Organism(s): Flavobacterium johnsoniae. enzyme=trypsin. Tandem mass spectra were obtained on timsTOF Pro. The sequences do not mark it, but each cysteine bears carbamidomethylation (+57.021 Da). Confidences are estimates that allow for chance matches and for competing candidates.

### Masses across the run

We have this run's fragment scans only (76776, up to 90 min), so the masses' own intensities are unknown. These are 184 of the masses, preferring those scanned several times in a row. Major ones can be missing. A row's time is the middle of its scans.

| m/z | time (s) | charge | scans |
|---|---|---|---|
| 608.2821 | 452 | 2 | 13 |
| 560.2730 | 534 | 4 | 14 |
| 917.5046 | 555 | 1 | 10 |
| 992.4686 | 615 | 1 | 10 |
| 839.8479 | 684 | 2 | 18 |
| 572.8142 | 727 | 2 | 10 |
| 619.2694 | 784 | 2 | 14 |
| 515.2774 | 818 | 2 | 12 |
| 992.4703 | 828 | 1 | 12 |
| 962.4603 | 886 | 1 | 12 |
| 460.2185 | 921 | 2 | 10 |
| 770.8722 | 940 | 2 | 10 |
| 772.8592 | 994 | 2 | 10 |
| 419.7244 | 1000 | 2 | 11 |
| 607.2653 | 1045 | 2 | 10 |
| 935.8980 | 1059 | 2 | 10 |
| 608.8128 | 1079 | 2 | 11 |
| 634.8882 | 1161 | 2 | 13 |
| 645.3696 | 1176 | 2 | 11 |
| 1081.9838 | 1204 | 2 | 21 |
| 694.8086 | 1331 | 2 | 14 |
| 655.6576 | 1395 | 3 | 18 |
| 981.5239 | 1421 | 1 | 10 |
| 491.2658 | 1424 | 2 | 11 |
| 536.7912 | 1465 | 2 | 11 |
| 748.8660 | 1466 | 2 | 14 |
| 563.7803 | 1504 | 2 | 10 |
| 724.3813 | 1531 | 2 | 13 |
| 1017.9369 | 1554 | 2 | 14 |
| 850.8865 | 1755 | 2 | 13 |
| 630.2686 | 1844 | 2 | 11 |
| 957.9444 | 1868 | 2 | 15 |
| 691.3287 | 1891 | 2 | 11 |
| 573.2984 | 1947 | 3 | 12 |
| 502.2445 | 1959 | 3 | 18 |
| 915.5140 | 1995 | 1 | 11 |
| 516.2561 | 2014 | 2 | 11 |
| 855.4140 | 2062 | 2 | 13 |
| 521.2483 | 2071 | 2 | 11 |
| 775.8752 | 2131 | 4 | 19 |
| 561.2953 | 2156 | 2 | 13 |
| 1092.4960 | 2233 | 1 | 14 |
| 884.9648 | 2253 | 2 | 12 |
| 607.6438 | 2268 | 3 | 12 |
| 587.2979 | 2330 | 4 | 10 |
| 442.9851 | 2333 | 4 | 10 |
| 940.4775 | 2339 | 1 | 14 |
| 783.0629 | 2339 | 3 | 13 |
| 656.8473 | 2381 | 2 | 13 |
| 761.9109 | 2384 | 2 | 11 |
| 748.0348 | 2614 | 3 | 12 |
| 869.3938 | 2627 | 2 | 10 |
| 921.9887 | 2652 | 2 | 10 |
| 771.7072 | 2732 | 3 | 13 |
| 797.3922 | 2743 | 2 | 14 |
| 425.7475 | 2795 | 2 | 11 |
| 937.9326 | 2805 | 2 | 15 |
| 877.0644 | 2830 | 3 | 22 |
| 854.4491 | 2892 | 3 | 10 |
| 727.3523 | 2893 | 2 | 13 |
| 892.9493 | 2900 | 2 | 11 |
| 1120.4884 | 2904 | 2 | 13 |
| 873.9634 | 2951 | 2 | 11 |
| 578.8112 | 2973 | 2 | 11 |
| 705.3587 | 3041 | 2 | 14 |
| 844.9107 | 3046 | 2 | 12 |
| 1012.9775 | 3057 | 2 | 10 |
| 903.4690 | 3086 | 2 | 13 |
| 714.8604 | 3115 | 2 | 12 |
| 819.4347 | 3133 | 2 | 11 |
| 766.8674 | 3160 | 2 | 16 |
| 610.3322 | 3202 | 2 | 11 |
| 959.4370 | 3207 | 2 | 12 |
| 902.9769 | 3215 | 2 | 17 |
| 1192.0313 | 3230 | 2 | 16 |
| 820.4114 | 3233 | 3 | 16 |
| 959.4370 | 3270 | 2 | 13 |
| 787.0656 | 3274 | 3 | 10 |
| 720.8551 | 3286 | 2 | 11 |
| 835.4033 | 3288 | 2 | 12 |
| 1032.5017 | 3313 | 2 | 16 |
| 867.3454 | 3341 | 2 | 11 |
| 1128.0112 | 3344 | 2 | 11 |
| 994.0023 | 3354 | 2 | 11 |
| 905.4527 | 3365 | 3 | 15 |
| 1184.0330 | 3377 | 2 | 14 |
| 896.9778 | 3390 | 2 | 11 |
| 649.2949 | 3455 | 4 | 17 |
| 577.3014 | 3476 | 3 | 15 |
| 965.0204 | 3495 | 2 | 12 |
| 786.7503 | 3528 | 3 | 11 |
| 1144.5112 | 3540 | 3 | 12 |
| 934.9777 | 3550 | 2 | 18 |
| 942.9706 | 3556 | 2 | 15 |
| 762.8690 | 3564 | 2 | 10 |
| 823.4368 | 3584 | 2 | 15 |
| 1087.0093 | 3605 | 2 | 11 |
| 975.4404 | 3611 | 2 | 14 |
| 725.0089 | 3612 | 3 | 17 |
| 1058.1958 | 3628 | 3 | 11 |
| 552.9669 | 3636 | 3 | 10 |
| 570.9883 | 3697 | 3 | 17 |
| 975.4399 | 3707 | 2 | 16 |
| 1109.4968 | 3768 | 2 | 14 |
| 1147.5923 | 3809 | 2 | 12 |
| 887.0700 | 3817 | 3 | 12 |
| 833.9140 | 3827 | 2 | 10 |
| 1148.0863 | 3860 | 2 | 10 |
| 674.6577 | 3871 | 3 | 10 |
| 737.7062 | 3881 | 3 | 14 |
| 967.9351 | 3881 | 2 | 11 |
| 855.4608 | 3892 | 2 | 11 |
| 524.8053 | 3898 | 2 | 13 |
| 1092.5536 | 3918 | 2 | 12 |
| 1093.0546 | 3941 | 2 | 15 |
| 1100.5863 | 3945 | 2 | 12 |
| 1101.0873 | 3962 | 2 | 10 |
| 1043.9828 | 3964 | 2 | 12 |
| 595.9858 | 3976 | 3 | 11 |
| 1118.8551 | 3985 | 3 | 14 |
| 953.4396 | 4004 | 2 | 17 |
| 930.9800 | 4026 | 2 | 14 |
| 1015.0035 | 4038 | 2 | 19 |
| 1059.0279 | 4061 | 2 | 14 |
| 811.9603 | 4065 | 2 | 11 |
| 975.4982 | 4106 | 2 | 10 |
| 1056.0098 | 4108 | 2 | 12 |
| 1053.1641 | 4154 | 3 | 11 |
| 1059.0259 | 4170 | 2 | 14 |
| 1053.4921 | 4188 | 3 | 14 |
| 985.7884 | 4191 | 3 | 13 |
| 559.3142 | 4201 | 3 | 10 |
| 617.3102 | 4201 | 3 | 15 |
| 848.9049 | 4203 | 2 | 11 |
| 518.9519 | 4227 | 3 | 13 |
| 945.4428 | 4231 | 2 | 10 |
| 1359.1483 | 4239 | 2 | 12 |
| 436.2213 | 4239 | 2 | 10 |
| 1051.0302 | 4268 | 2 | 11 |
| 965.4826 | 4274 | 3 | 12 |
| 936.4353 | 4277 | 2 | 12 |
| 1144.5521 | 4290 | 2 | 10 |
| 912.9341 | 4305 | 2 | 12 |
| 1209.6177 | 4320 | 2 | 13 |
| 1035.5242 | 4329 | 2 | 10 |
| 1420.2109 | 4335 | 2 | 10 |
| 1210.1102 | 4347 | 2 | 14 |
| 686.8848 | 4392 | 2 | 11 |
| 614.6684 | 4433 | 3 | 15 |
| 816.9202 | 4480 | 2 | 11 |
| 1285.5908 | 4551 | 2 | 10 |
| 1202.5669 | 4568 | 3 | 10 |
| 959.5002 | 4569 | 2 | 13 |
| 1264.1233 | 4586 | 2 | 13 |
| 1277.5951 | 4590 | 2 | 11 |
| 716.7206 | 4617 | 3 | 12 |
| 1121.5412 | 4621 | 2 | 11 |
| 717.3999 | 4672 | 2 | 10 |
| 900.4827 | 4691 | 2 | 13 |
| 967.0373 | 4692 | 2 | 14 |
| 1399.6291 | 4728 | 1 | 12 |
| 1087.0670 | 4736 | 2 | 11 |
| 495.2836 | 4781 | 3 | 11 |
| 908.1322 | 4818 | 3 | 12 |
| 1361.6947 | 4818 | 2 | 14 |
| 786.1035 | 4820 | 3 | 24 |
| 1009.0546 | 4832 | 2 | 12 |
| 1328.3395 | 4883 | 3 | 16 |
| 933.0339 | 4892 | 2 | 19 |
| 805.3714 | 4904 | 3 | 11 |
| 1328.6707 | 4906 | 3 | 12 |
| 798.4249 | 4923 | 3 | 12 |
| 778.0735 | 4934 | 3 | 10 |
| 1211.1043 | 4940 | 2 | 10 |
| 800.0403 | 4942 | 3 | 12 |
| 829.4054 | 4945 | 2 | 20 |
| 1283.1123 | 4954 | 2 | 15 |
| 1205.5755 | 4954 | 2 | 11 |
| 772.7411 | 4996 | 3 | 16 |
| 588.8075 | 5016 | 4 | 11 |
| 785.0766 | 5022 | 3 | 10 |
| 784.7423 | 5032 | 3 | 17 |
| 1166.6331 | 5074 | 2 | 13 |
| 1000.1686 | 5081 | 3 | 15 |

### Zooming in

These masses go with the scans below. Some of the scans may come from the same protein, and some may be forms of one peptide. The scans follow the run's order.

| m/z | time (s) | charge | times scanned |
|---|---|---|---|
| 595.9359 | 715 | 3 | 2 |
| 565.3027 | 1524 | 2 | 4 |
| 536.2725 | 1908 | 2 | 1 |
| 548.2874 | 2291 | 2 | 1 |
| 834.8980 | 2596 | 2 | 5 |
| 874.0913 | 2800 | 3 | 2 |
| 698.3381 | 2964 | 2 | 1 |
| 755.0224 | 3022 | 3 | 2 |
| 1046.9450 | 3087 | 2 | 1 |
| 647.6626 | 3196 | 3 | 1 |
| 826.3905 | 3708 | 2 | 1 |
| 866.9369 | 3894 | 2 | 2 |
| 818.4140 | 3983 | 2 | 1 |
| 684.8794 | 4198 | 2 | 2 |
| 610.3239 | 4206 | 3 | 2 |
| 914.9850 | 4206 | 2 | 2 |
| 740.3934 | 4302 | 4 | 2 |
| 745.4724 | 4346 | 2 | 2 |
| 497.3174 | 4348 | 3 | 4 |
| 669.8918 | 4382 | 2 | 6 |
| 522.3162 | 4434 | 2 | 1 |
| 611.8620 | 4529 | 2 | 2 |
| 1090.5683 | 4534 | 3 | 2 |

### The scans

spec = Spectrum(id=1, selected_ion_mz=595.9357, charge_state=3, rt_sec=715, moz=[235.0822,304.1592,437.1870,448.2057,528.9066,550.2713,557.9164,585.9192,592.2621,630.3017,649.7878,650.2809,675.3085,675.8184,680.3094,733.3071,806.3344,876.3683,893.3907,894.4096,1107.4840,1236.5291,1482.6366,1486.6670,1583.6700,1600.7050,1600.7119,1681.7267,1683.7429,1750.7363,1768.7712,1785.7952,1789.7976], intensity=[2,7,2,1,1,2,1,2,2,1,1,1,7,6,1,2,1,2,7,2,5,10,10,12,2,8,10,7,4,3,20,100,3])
Interpretation: NANHIEVDCSARDER
P(correct): 0.99
Close rivals: none
Annotated peaks: y2 +ER = 304.16 | y7 = 893.39 | y9 +VD = 1107.48 | y10 +E = 1236.53 | y11++ +I = 675.31 | y12 +H = 1486.67 | y13 +N = 1600.71 | y14+++ +A = 557.92 | b4 = 437.19 | b5 +I = 550.27 | b13 = 1482.64 | b14++ +E = 806.33 | y13-NH3 = 1583.67 | b13-NH3++ = 733.31 | precursor = 1785.80

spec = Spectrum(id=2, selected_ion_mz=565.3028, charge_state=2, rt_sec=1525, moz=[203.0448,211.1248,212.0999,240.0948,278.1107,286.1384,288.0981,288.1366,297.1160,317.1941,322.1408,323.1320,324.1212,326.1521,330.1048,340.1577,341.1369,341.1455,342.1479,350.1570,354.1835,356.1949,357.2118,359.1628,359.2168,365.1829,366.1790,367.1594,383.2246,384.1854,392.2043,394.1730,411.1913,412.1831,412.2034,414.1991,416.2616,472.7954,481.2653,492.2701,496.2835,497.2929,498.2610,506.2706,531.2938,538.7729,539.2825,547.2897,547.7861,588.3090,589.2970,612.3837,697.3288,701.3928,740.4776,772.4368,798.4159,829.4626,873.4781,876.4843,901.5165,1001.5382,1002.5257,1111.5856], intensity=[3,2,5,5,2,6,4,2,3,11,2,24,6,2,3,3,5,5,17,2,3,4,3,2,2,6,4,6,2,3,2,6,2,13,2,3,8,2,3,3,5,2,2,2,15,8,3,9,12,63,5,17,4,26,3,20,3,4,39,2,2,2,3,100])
Interpretation: QQTALGDVAAR
P(correct): 0.99
Close rivals: none
Annotated peaks: y3 +AAR = 317.19 | y4 +V = 416.26 | y5 +D = 531.29 | y6 +G = 588.31 | y7 +L = 701.39 | y8 +A = 772.44 | y9 +T = 873.48 | y10 +Q = 1001.54 | y10-H2O++ = 492.27 | b2-NH3 = 240.09 | b3-H2O = 340.16 | b3-NH3 = 341.15 | b4-NH3 = 412.18 | internal LGD = 286.14

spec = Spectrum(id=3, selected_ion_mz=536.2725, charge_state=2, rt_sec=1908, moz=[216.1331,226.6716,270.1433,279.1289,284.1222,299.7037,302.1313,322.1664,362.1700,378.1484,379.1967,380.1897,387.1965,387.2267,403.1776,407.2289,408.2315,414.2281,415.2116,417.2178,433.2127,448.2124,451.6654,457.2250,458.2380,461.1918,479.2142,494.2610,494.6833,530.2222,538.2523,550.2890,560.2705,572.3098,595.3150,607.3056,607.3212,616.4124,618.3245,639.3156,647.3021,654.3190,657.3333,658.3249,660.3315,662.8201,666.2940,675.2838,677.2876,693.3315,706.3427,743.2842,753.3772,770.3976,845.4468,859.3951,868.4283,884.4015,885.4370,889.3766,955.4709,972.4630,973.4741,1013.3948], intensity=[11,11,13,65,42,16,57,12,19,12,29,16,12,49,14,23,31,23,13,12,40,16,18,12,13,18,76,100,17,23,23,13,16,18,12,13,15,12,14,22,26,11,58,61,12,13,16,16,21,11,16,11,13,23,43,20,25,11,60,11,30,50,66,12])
Interpretation: VSDLYSKPY
P(correct): 0.99
Close rivals: none
Annotated peaks: y2 +PY = 279.13 | y3 +K = 407.23 | y4 +S = 494.26 | y5 +Y = 657.33 | y6 +L = 770.40 | y7 +D = 885.44 | y8 +S = 972.46 | b3 +VSD = 302.13 | b4 +L = 415.21 | y5-H2O = 639.32 | y6-NH3 = 753.38 | b3-H2O = 284.12 | b5-H2O = 560.27 | b6-H2O = 647.30 | internal YSK = 379.20 | internal SDLY = 479.21

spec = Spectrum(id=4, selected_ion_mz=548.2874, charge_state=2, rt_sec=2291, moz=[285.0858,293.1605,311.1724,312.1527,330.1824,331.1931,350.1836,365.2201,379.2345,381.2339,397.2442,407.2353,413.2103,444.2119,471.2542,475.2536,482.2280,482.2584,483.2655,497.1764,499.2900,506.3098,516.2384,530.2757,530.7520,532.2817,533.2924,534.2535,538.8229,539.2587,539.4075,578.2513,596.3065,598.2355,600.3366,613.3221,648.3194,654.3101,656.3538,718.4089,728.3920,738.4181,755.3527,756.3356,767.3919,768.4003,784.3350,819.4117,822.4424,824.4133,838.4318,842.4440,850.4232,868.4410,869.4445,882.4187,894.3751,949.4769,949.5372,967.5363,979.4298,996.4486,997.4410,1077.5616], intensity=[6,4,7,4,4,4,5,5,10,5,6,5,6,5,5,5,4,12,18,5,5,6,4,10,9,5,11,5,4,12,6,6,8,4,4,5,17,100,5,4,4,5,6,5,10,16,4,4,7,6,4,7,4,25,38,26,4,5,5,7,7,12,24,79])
Interpretation: QVTIGDSTFK
P(correct): 0.99
Close rivals: none
Annotated peaks: y4 = 482.26 | y6 +GD = 654.31 | y7 +I = 767.39 | y8 +T = 868.44 | b5 = 499.29 | b9 = 949.48 | y8-H2O = 850.42 | y9-H2O++ = 475.25 | b3-H2O = 311.17 | b3-NH3 = 312.15 | b6-H2O = 596.31

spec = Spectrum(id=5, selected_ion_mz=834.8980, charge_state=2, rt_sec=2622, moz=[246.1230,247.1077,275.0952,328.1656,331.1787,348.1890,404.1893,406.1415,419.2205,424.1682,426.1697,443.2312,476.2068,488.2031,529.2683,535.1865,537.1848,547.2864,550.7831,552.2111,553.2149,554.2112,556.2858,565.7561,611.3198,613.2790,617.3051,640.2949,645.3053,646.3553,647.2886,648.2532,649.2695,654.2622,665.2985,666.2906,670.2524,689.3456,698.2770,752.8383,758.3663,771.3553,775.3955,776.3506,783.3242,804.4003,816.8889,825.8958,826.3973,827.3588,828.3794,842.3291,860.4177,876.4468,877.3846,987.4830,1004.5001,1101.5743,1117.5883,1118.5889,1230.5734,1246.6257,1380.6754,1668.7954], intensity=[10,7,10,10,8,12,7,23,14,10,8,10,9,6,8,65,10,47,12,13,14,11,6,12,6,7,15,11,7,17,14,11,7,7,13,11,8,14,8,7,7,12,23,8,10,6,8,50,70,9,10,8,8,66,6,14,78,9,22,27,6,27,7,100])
Interpretation: QYMEIQTEVQANSK
P(correct): 0.99
Close rivals: none
Annotated peaks: y3 +NSK = 348.19 | y4 +A = 419.22 | y5 +Q = 547.29 | y6 +V = 646.36 | y7 +E = 775.40 | y8 +T = 876.45 | y9 +Q = 1004.50 | y10 +I = 1117.59 | y11 +E = 1246.63 | y12++ +M = 689.35 | b4 = 552.21 | b5 +I = 665.30 | y5-H2O = 529.27 | y7-NH3 = 758.37 | y9-NH3 = 987.48 | y10-NH3++ = 550.78 | b3-NH3 = 406.14 | b4-NH3 = 535.19 | b5-H2O = 647.29 | b7-NH3 = 877.38 | precursor-H2O++ = 825.90 | precursor-NH3++ = 826.40 | precursor = 1668.80 | y10 13C = 1118.59

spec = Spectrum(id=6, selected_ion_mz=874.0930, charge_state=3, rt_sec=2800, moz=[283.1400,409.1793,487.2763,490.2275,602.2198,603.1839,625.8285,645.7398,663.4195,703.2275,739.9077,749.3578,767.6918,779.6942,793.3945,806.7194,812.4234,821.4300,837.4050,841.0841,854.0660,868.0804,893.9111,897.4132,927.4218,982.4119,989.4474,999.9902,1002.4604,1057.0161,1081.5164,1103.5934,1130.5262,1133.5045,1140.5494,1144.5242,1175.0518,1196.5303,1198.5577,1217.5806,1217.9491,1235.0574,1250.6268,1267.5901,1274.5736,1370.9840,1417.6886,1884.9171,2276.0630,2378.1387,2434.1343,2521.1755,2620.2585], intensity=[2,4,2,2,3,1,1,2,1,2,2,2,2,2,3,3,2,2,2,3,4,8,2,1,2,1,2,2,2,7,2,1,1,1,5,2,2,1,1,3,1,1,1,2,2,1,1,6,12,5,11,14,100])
Interpretation: VSGTYNNDEYVKFNEELNKTQK
P(correct): 0.90
Close rivals: none
Annotated peaks: y10 = 1250.63 | y10++ = 625.83 | y15 = 1884.92 | y16++ +N = 999.99 | y17++ +N = 1057.02 | y18 +Y = 2276.06 | y20 +GT = 2434.13 | y20++ = 1217.58 | y21 +S = 2521.18 | y13-NH3++ = 812.42 | b5-H2O = 490.23 | precursor-H2O+++ = 868.08 | precursor = 2620.26

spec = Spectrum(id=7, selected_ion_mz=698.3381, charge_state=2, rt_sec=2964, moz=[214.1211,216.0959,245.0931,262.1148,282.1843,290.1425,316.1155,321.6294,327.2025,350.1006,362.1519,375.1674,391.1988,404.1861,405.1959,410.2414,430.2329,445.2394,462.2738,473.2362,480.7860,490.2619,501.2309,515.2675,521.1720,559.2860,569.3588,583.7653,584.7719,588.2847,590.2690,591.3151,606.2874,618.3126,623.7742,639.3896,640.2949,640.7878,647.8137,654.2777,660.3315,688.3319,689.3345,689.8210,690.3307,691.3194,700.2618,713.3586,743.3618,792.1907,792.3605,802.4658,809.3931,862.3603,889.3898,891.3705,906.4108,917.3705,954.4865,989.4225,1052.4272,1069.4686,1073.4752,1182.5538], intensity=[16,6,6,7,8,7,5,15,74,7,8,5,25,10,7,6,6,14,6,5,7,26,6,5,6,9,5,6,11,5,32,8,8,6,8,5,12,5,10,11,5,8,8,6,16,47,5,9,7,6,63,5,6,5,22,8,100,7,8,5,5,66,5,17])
Interpretation: VNLM[Oxidation]FFGNFYK
P(correct): 0.60
Close rivals: none
Annotated peaks: y8 = 1069.47 | y9 +L = 1182.55 | b2 +VN = 214.12 | b3 +L = 327.20 | y10-NH3++ = 640.29 | b4-CH4SO = 410.24 | precursor-H2O++ = 689.33 | precursor-NH3++ = 689.82 | internal NLM[Oxidation] = 375.17

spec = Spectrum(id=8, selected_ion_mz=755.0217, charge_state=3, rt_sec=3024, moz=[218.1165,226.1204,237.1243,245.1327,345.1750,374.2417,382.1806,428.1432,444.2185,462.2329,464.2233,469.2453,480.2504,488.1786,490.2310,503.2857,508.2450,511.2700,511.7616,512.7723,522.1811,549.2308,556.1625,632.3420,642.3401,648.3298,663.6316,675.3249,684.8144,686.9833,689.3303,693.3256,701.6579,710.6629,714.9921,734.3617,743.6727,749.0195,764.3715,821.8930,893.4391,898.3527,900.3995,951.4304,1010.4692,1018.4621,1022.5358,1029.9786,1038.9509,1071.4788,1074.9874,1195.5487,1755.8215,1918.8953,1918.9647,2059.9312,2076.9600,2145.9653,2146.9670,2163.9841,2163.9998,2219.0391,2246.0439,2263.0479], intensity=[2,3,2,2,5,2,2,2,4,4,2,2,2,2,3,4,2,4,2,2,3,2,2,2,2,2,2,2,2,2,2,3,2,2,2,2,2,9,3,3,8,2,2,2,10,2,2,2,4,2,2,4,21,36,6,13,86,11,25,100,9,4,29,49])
Interpretation: VSGTYNNDEYVKFNEELNK
P(correct): 0.99
Close rivals: none
Annotated peaks: y3 +LNK = 374.24 | y4 +E = 503.29 | y7 +FNE = 893.44 | y8++ +K = 511.27 | y10++ +YV = 642.34 | y12++ +DE = 764.37 | y14 +NN = 1755.82 | y15 +Y = 1918.90 | y16++ +T = 1010.47 | y17 +G = 2076.96 | y18 +S = 2163.98 | b4 = 345.18 | b5 +Y = 508.25 | y15-NH3++ = 951.43 | y17-NH3 = 2059.93 | y17-H2O++ = 1029.98 | y18-H2O = 2145.97 | y18-NH3 = 2146.97 | b3-H2O = 226.12 | b5-H2O = 490.23 | a5 = 480.25 | precursor-H2O+++ = 749.02 | precursor = 2263.05 | internal NDEY = 522.18

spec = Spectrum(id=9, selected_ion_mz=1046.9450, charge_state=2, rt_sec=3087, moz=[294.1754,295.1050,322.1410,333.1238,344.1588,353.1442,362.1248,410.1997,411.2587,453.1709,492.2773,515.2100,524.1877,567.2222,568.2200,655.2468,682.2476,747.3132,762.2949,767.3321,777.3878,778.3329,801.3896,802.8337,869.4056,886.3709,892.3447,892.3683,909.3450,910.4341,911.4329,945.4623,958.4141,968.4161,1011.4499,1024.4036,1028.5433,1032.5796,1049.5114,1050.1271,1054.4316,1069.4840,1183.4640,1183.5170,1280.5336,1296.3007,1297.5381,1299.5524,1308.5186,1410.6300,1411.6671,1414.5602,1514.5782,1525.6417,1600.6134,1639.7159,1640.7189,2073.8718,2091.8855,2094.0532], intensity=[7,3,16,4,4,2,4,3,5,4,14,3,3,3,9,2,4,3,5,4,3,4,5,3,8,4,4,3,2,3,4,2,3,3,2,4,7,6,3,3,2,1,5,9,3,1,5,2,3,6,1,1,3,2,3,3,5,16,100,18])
Interpretation: unknown

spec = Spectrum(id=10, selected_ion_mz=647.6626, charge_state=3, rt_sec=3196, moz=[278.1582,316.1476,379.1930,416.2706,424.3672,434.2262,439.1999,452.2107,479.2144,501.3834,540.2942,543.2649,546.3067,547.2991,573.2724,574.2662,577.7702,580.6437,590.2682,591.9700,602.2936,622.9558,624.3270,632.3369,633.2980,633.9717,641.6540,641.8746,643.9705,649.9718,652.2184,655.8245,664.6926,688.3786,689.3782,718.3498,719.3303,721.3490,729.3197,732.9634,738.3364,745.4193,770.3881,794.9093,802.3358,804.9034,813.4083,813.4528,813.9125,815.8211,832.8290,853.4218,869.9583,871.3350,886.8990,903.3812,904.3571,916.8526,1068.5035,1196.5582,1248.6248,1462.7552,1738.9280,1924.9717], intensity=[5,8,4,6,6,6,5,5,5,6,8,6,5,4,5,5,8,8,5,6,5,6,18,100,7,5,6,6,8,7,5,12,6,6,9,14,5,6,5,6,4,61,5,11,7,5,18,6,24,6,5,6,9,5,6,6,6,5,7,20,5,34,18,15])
Interpretation: SDLYSKPYNQISEQLR
P(correct): 0.99
Close rivals: none
Annotated peaks: y5 = 632.34 | y6 +I = 745.42 | y10++ = 624.33 | y11++ +K = 688.38 | y12 +S = 1462.76 | y13++ +Y = 813.41 | y14 +L = 1738.93 | y14++ = 869.96 | b3 +SDL = 316.15 | b4 +Y = 479.21 | b9 = 1068.50 | b10 +Q = 1196.56 | y13-NH3++ = 804.90 | b10-NH3++ = 590.27 | precursor-H2O+++ = 641.65 | y13++ 13C = 813.91

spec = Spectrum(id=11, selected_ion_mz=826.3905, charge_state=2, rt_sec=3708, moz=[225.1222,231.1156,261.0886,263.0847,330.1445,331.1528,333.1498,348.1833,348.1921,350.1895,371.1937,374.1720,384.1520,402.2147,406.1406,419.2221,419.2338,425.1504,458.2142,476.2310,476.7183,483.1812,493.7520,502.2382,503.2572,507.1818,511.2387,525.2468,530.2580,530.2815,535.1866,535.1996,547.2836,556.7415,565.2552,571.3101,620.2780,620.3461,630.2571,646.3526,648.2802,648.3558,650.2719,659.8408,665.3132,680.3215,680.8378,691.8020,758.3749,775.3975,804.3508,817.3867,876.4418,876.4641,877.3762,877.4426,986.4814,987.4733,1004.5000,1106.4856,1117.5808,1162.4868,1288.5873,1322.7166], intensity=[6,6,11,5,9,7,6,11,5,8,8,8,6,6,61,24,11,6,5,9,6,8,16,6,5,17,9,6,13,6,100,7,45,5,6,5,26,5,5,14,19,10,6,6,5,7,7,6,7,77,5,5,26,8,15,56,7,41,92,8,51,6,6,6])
Relative to scan 5, this peptide measures about 17.02 Da lighter. Shared peaks include that scan's y3, y4, y5, y6, y7, y8, y9 and y10. Moved by the same mass: that scan's b4 to 535.19, b5 to 648.28.
Interpretation: [Gln->pyro-Glu]-QYMEIQTEVQANSK
P(correct): 0.99
Close rivals: none
Annotated peaks: y3 +NSK = 348.19 | y4 +A = 419.22 | y5 +Q = 547.28 | y6 +V = 646.35 | y7 +E = 775.40 | y8 +T = 876.44 | y9 +Q = 1004.50 | y10 +I = 1117.58 | b3 +[Gln->pyro-Glu]-QYM = 406.14 | b4 +E = 535.19 | b5 +I = 648.28 | b7 +QT = 877.38 | y5-NH3 = 530.26 | y7-NH3 = 758.37 | y9-H2O = 986.48 | y9-NH3 = 987.47 | y9-H2O++ = 493.75 | y12-H2O++ = 680.32 | b5-H2O = 630.26 | a5 = 620.28 | precursor-H2O++ = 817.39 | internal ME = 261.09 | internal EIQ = 371.19 | internal MEI = 374.17

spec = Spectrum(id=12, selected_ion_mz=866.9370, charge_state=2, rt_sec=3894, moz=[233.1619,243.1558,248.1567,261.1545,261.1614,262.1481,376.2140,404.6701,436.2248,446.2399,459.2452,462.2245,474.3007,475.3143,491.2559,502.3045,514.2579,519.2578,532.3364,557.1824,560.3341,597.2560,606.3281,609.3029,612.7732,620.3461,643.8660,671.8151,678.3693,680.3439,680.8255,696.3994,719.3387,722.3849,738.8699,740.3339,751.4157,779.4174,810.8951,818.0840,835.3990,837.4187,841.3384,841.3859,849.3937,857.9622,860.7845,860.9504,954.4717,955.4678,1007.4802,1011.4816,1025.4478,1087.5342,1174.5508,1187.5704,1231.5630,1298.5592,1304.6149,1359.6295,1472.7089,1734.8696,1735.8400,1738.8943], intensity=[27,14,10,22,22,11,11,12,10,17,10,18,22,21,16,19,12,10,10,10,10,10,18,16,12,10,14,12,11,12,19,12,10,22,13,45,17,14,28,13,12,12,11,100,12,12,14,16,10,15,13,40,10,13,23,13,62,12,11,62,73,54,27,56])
Interpretation: IFLGAGYGITNSYNSR
P(correct): 0.99
Close rivals: none
Annotated peaks: y2 +SR = 262.15 | y6 = 740.33 | y7 +T = 841.39 | y8 +I = 954.47 | y9 +G = 1011.48 | y10 +Y = 1174.55 | y11 +G = 1231.56 | y13 +GA = 1359.63 | y14 +L = 1472.71 | b2 +IF = 261.16 | b5 +LGA = 502.30 | b7 +GY = 722.38 | b8 +G = 779.42 | y13-NH3++ = 671.82 | a2 = 233.16 | a8 = 751.42

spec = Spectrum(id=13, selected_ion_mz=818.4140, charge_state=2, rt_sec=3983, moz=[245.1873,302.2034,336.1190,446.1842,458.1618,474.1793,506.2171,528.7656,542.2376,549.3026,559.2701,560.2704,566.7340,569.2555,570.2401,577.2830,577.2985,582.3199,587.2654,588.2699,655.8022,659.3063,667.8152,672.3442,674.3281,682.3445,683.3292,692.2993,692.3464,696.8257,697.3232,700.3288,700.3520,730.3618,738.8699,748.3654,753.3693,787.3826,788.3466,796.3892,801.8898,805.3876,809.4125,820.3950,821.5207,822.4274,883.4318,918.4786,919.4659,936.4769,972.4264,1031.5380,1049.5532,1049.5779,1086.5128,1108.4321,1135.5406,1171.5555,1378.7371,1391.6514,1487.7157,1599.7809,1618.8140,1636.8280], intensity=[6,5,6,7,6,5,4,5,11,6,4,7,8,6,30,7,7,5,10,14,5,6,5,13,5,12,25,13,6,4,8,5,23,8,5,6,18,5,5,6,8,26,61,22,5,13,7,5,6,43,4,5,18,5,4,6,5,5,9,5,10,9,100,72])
Interpretation: QESELINNKDYGLL
P(correct): 0.99
Close rivals: none
Annotated peaks: y2 +LL = 245.19 | y3 +G = 302.20 | y7 = 822.43 | y8 +N = 936.48 | y9 +I = 1049.55 | y12 +SEL = 1378.74 | b4 = 474.18 | b5 +L = 587.27 | b6 +I = 700.35 | b9++ +NNK = 528.77 | b10 +D = 1171.56 | b11++ +Y = 667.82 | b12 +G = 1391.65 | y8-H2O = 918.48 | y8-NH3 = 919.47 | y9-H2O = 1031.54 | b5-H2O = 569.26 | b5-NH3 = 570.24 | b6-H2O = 682.34 | b6-NH3 = 683.33 | b7-H2O = 796.39 | b10-H2O++ = 577.28 | b11-NH3++ = 659.31 | b13-NH3 = 1487.72 | a4 = 446.18 | a5 = 559.27 | precursor-H2O++ = 809.41 | internal DYG = 336.12

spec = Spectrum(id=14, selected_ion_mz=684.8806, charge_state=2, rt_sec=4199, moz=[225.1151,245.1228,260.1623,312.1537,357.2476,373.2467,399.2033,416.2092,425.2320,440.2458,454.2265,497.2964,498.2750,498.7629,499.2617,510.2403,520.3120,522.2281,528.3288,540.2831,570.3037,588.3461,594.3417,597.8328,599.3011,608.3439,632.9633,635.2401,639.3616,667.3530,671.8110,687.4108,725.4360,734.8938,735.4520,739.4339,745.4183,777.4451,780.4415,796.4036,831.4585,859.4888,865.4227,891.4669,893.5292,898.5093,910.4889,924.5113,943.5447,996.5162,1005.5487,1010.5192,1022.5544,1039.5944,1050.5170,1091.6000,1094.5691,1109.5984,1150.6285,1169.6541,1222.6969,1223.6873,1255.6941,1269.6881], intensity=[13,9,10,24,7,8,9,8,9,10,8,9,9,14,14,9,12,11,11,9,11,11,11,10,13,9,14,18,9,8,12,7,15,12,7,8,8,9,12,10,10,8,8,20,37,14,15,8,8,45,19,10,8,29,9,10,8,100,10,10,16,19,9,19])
Interpretation: VTEPAFHTLIIQ
P(correct): 0.80
Close rivals: none
Annotated peaks: y2 +IQ = 260.16 | y3 +I = 373.25 | y9 = 1039.59 | y11 +TE = 1269.69 | b9 = 996.52 | b9++ = 498.76 | b10 +I = 1109.60 | b11 +I = 1222.70 | y9-NH3 = 1022.55 | y10-H2O = 1150.63 | b3-H2O = 312.15 | b8-H2O = 865.42 | b10-H2O = 1091.60 | b9++ 13C = 499.26

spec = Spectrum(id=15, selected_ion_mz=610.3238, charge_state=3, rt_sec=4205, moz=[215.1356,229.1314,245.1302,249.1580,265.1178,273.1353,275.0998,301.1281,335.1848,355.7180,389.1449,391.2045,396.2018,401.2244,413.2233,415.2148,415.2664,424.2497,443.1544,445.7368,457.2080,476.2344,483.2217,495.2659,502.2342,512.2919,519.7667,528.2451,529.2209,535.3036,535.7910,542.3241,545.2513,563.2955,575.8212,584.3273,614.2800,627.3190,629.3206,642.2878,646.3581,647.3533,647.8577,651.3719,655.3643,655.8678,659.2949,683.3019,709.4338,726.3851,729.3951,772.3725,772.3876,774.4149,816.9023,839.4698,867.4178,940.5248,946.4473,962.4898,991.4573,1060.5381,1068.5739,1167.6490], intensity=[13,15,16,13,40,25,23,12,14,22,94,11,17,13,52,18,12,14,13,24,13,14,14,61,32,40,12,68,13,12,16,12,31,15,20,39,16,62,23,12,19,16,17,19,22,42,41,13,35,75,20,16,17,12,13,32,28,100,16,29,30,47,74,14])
Interpretation: EYNLAAVQTIVDVHTR
P(correct): 0.99
Close rivals: none
Annotated peaks: y3 +HTR = 413.22 | y4 +V = 512.29 | y5 +D = 627.32 | y6 +V = 726.39 | y7 +I = 839.47 | y8 +T = 940.52 | y9 +Q = 1068.57 | y10 +V = 1167.65 | y10++ = 584.33 | y12++ +AA = 655.36 | y3-NH3 = 396.20 | y4-NH3 = 495.27 | y10-NH3++ = 575.82 | y12-H2O++ = 646.36 | b2-H2O = 275.10 | b3-H2O = 389.14 | b4-H2O = 502.23 | a2 = 265.12

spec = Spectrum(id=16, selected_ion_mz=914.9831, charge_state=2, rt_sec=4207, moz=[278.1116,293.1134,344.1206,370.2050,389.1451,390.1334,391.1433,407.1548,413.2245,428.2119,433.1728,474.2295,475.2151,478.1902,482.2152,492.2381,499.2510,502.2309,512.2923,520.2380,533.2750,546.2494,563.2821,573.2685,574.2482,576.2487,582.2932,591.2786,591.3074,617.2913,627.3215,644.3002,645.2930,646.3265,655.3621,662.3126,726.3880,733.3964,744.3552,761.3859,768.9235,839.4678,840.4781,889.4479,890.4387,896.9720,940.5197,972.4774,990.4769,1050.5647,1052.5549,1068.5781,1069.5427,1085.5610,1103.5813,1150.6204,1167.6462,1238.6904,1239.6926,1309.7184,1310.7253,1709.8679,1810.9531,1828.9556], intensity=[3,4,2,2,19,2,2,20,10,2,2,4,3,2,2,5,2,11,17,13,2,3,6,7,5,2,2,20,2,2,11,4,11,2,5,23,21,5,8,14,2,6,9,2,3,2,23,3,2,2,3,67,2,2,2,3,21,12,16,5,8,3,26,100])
The same neutral mass as scan 15, at another charge and at about the same time. Recurring here: that scan's y4, y5, y6, y7, y8, y9, y10 and y12++.
Interpretation: EYNLAAVQTIVDVHTR
P(correct): 0.99
Close rivals: none
Annotated peaks: y3 +HTR = 413.22 | y4 +V = 512.29 | y5 +D = 627.32 | y6 +V = 726.39 | y7 +I = 839.47 | y8 +T = 940.52 | y9 +Q = 1068.58 | y10 +V = 1167.65 | y11 +A = 1238.69 | y12 +A = 1309.72 | y12++ = 655.36 | y14++ +NL = 768.92 | b2 +EY = 293.11 | b3 +N = 407.15 | b4 +L = 520.24 | b5 +A = 591.28 | b6 +A = 662.31 | b7 +V = 761.39 | b8 +Q = 889.45 | b9 +T = 990.48 | b10 +I = 1103.58 | y9-H2O = 1050.56 | y10-NH3 = 1150.62 | b3-H2O = 389.15 | b3-NH3 = 390.13 | b4-H2O = 502.23 | b5-H2O = 573.27 | b5-NH3 = 574.25 | b6-H2O = 644.30 | b6-NH3 = 645.29 | b7-NH3 = 744.36 | b9-H2O = 972.48 | b10-H2O = 1085.56 | a5 = 563.28 | precursor = 1828.96 | internal YN = 278.11 | internal NLAA = 370.21 | y11 13C = 1239.69

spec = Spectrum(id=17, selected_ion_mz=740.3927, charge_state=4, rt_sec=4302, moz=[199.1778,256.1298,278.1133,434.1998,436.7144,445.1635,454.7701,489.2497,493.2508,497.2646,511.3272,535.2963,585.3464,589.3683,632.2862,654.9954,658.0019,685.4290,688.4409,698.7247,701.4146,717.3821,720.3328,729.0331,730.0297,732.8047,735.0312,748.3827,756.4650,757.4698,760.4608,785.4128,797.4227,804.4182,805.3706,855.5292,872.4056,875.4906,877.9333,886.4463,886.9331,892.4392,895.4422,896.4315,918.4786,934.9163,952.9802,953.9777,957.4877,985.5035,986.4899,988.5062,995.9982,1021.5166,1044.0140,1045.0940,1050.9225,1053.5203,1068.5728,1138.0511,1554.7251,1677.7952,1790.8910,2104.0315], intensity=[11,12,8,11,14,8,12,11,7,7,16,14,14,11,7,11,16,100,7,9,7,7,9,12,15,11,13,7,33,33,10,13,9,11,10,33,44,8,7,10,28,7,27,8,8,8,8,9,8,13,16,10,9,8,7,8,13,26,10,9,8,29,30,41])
Interpretation: ERQESELINNKDYGLLSNVAPSQIIK
P(correct): 0.60
Close rivals: none
Annotated peaks: y6 = 685.43 | y7 +A = 756.47 | y8 +V = 855.53 | y11++ +LSN = 585.35 | b7 = 872.41 | b7++ = 436.71 | b8 +I = 985.50 | b8++ = 493.25 | b15++ = 895.44 | b18 +LSN = 2104.03 | b19+++ +V = 735.03 | b12-NH3++ = 720.33 | b15-H2O++ = 886.45 | b15-NH3++ = 886.93 | b17-H2O++ = 986.49 | b18-NH3++ = 1044.01 | internal APS = 256.13

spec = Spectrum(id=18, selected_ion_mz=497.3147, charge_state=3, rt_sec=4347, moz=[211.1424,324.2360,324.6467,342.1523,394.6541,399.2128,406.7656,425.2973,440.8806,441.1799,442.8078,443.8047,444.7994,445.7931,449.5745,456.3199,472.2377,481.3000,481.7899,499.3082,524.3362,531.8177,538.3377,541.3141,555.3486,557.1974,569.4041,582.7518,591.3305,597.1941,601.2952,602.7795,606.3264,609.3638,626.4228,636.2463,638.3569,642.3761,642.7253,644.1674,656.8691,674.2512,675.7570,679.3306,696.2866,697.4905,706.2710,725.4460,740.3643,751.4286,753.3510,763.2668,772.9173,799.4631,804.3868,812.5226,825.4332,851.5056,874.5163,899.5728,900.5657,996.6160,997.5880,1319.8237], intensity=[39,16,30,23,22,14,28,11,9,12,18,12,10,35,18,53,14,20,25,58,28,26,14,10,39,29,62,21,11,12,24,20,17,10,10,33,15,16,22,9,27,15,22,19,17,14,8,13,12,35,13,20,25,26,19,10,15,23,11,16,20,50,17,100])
Interpretation: GIPLIPSDKLPIVK
P(correct): 0.99
Close rivals: none
Annotated peaks: y4 = 456.32 | y5 +L = 569.40 | y6 +K = 697.49 | y7 +D = 812.52 | y7++ = 406.77 | y8 +S = 899.57 | y9 +P = 996.62 | y10++ +I = 555.35 | y12 +PL = 1319.82

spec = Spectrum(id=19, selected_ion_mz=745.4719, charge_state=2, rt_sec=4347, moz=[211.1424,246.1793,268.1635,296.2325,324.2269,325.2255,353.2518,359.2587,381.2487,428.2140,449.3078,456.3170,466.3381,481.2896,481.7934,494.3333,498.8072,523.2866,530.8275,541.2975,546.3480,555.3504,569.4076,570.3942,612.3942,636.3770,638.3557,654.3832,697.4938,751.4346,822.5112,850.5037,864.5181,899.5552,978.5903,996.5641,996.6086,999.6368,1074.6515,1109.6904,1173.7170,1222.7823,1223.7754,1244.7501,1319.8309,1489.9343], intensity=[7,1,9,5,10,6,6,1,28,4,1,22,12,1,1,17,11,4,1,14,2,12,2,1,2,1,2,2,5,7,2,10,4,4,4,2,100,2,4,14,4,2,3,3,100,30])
The same neutral mass as scan 18, in a different charge state and at about the same time. Recurring here: that scan's y4, y5, y6, y8, y9, y10++ and y12.
Interpretation: GIPLIPSDKLPIVK
P(correct): 0.99
Close rivals: none
Annotated peaks: y2 +VK = 246.18 | y3 +I = 359.26 | y4 +P = 456.32 | y5 +L = 569.41 | y6 +K = 697.49 | y8 +SD = 899.56 | y9 +P = 996.61 | y9++ = 498.81 | y10 +I = 1109.69 | y10++ = 555.35 | y11 +L = 1222.78 | y12 +P = 1319.83 | b3 +GIP = 268.16 | b4 +L = 381.25 | b5 +I = 494.33 | b12 = 1244.75 | y9-H2O = 978.59 | y10-H2O++ = 546.35 | a4 = 353.25 | a5 = 466.34 | precursor = 1489.93 | internal IP = 211.14 | internal IPL = 324.23 | internal PSDK = 428.21 | internal PSDKL = 541.30

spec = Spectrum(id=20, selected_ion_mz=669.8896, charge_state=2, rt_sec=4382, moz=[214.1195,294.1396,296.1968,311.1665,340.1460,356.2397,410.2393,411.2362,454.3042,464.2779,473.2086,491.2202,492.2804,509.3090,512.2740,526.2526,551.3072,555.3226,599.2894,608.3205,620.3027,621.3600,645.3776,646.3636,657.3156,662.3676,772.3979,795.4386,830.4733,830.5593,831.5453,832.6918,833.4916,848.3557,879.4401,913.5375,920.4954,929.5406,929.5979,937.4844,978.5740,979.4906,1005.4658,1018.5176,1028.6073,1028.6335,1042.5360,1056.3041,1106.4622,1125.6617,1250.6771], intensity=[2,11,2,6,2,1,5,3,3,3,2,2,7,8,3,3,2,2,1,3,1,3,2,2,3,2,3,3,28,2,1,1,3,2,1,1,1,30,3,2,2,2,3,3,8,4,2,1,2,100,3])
Interpretation: VNPVVSVDQILR
P(correct): 0.90
Close rivals: none
Annotated peaks: y7 = 830.47 | y8 +V = 929.54 | y9 +V = 1028.61 | y10 +P = 1125.66 | b2 +VN = 214.12 | b4 +PV = 410.24 | b5 +V = 509.31 | b5-NH3 = 492.28 | internal PVV = 296.20

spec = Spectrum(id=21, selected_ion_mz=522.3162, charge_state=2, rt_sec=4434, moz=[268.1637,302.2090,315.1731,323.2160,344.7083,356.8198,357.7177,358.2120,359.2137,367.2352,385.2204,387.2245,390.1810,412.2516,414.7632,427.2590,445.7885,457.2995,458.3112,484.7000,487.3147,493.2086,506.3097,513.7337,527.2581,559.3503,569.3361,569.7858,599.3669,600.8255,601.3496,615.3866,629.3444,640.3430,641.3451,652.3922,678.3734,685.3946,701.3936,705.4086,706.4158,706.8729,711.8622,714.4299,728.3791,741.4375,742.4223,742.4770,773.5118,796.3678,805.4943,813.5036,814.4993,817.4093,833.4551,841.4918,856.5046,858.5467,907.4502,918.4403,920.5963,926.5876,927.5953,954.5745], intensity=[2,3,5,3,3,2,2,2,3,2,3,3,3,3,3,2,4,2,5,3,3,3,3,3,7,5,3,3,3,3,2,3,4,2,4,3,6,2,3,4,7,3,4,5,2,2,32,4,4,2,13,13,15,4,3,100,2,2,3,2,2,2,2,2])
Interpretation: LDRPFLVLA
P(correct): 0.90
Close rivals: none
Annotated peaks: y3 +VLA = 302.21 | b3 +LDR = 385.22 | b5 +PF = 629.34 | b5++ = 315.17 | b6 +L = 742.42 | b7 +V = 841.49 | b8 +L = 954.57 | a6 = 714.43 | internal PFL = 358.21

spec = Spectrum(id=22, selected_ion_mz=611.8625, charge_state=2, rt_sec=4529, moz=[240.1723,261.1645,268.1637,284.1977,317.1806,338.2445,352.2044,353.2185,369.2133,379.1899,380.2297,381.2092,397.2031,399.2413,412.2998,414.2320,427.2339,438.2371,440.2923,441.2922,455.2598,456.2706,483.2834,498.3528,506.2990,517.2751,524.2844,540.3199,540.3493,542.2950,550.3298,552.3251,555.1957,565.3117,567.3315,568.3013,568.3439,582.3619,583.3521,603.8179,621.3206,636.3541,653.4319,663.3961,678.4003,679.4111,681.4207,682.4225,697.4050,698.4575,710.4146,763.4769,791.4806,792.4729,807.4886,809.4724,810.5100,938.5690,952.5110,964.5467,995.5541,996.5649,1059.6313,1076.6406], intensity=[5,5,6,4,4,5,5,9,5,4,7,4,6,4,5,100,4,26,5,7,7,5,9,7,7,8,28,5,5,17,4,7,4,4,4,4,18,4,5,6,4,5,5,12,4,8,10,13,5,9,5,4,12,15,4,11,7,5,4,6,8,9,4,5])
Interpretation: QGVIGLIQPGLQ
P(correct): 0.99
Close rivals: none
Annotated peaks: y3 +GLQ = 317.18 | y4 +P = 414.23 | y5 +Q = 542.30 | y9 = 938.57 | b5 = 455.26 | b6 +L = 568.34 | b7 +I = 681.42 | b8 +Q = 809.47 | b11 +PGL = 1076.64 | y4-NH3 = 397.20 | b4-H2O = 380.23 | b4-NH3 = 381.21 | b5-NH3 = 438.24 | b6-H2O = 550.33 | b8-H2O = 791.48 | b11-NH3 = 1059.63 | a6 = 540.35 | a7 = 653.43 | internal PGL = 268.16 | internal IGL = 284.20

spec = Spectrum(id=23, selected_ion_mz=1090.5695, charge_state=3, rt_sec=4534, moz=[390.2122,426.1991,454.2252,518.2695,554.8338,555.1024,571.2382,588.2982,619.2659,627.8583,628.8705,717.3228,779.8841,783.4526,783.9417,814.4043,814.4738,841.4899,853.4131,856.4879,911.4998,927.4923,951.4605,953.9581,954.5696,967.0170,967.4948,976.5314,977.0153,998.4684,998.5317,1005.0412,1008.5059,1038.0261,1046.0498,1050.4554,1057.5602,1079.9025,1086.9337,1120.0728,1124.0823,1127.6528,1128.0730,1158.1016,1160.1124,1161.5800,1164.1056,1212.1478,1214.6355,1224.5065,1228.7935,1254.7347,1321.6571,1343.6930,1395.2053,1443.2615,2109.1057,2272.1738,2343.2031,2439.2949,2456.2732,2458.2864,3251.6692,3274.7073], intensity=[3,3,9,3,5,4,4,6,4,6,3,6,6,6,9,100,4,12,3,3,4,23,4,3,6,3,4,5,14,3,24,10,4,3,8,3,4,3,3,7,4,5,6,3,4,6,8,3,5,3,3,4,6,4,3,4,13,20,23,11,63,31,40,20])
Interpretation: LDRPFLVLATQNPVEQEGTYALPEAQVDR
P(correct): 0.90
Close rivals: none
Annotated peaks: y7 = 814.40 | y8 +L = 927.49 | y9 +A = 998.53 | y10 +Y = 1161.58 | y15++ = 853.41 | y17++ +PV = 951.46 | y18++ +N = 1008.51 | y26++ = 1443.26 | b7 = 841.49 | b8 +L = 954.57 | b11 +ATQ = 1254.73 | b11++ = 627.86 | b16++ = 911.50 | b19 +EGT = 2109.11 | b20 +Y = 2272.17 | b21 +A = 2343.20 | b22 +L = 2456.27 | y14-H2O++ = 779.88 | b10-H2O++ = 554.83 | b17-H2O++ = 967.02 | b17-NH3++ = 967.49 | b19-H2O++ = 1046.05 | b20-NH3++ = 1128.07 | b22-NH3 = 2439.29 | internal PEAQ = 426.20

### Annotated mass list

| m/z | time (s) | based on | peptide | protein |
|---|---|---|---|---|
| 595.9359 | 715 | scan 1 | NANHIEVDCSARDER | Type 2A encapsulin shell protein SrpI-like domain-containing protein (A0A1M5IPY1) |
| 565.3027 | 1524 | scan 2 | QQTALGDVAAR | Type 2A encapsulin shell protein SrpI-like domain-containing protein (A0A1M5IPY1) |
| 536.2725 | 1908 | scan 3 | VSDLYSKPY | Type 2A encapsulin shell protein SrpI-like domain-containing protein (A0A1M5IPY1) |
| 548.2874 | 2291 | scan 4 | QVTIGDSTFK | MoxR-like ATPase (A0A1M6P134) |
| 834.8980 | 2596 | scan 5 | QYMEIQTEVQANSK | DUF4369 domain-containing protein (A0A1M5QN41) |
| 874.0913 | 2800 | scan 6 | VSGTYNNDEYVKFNEELNKTQK | DUF4369 domain-containing protein (A0A1M5QN41) |
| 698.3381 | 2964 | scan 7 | VNLM[Oxidation]FFGNFYK (uncertain) | HD domain-containing protein (A0A1M5JFB9), if the peptide is right |
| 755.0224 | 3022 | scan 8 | VSGTYNNDEYVKFNEELNK | DUF4369 domain-containing protein (A0A1M5QN41) |
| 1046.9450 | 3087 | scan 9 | not assigned | - |
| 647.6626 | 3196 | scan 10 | SDLYSKPYNQISEQLR | Type 2A encapsulin shell protein SrpI-like domain-containing protein (A0A1M5IPY1) |
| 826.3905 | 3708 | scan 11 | [Gln->pyro-Glu]-QYMEIQTEVQANSK | DUF4369 domain-containing protein (A0A1M5QN41) |
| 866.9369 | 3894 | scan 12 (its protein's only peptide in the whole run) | IFLGAGYGITNSYNSR | Uncharacterized protein (A5FJP8) (rests on one peptide) |
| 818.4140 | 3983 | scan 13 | QESELINNKDYGLL | Type 2A encapsulin shell protein SrpI-like domain-containing protein (A0A1M5IPY1) |
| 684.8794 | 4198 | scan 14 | VTEPAFHTLIIQ (uncertain) | DUF4369 domain-containing protein (A0A1M5QN41), if the peptide is right |
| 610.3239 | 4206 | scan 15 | EYNLAAVQTIVDVHTR | Type 2A encapsulin shell protein SrpI-like domain-containing protein (A0A1M5IPY1) |
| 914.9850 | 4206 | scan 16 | EYNLAAVQTIVDVHTR | Type 2A encapsulin shell protein SrpI-like domain-containing protein (A0A1M5IPY1) |
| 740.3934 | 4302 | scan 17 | ERQESELINNKDYGLLSNVAPSQIIK (uncertain) | Type 2A encapsulin shell protein SrpI-like domain-containing protein (A0A1M5IPY1), if the peptide is right |
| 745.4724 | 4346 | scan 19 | GIPLIPSDKLPIVK | Type 2A encapsulin shell protein SrpI-like domain-containing protein (A0A1M5IPY1) |
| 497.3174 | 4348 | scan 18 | GIPLIPSDKLPIVK | Type 2A encapsulin shell protein SrpI-like domain-containing protein (A0A1M5IPY1) |
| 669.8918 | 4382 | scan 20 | VNPVVSVDQILR | MoxR-like ATPase (A0A1M6P134) |
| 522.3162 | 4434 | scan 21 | LDRPFLVLA | MoxR-like ATPase (A0A1M6P134) |
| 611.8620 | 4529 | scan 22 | QGVIGLIQPGLQ | Type 2A encapsulin shell protein SrpI-like domain-containing protein (A0A1M5IPY1) |
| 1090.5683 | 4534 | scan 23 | LDRPFLVLATQNPVEQEGTYALPEAQVDR | MoxR-like ATPase (A0A1M6P134) |

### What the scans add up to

- Scans 1, 2, 3, 10, 13, 15, 16, 18, 19 and 22: 8 peptides of Type 2A encapsulin shell protein SrpI-like domain-containing protein (SAMN05444388_102184, A0A1M5IPY1). These scans cover residues 7-17, 58-72, 87-119, 129-142, 213-226 and 241-252 of its 306 residues. Scan 17 may belong here too.
- Scans 4, 20, 21 and 23: 4 peptides of MoxR-like ATPase (SAMN05444388_10999, A0A1M6P134). These scans cover residues 143-181 and 211-222 of its 334 residues.
- Scans 5, 6, 8 and 11: 3 peptides of DUF4369 domain-containing protein (SAMN05444388_107100, A0A1M5QN41). These scans cover residues 111-132 and 163-176 of its 253 residues. Scan 14 may belong here too.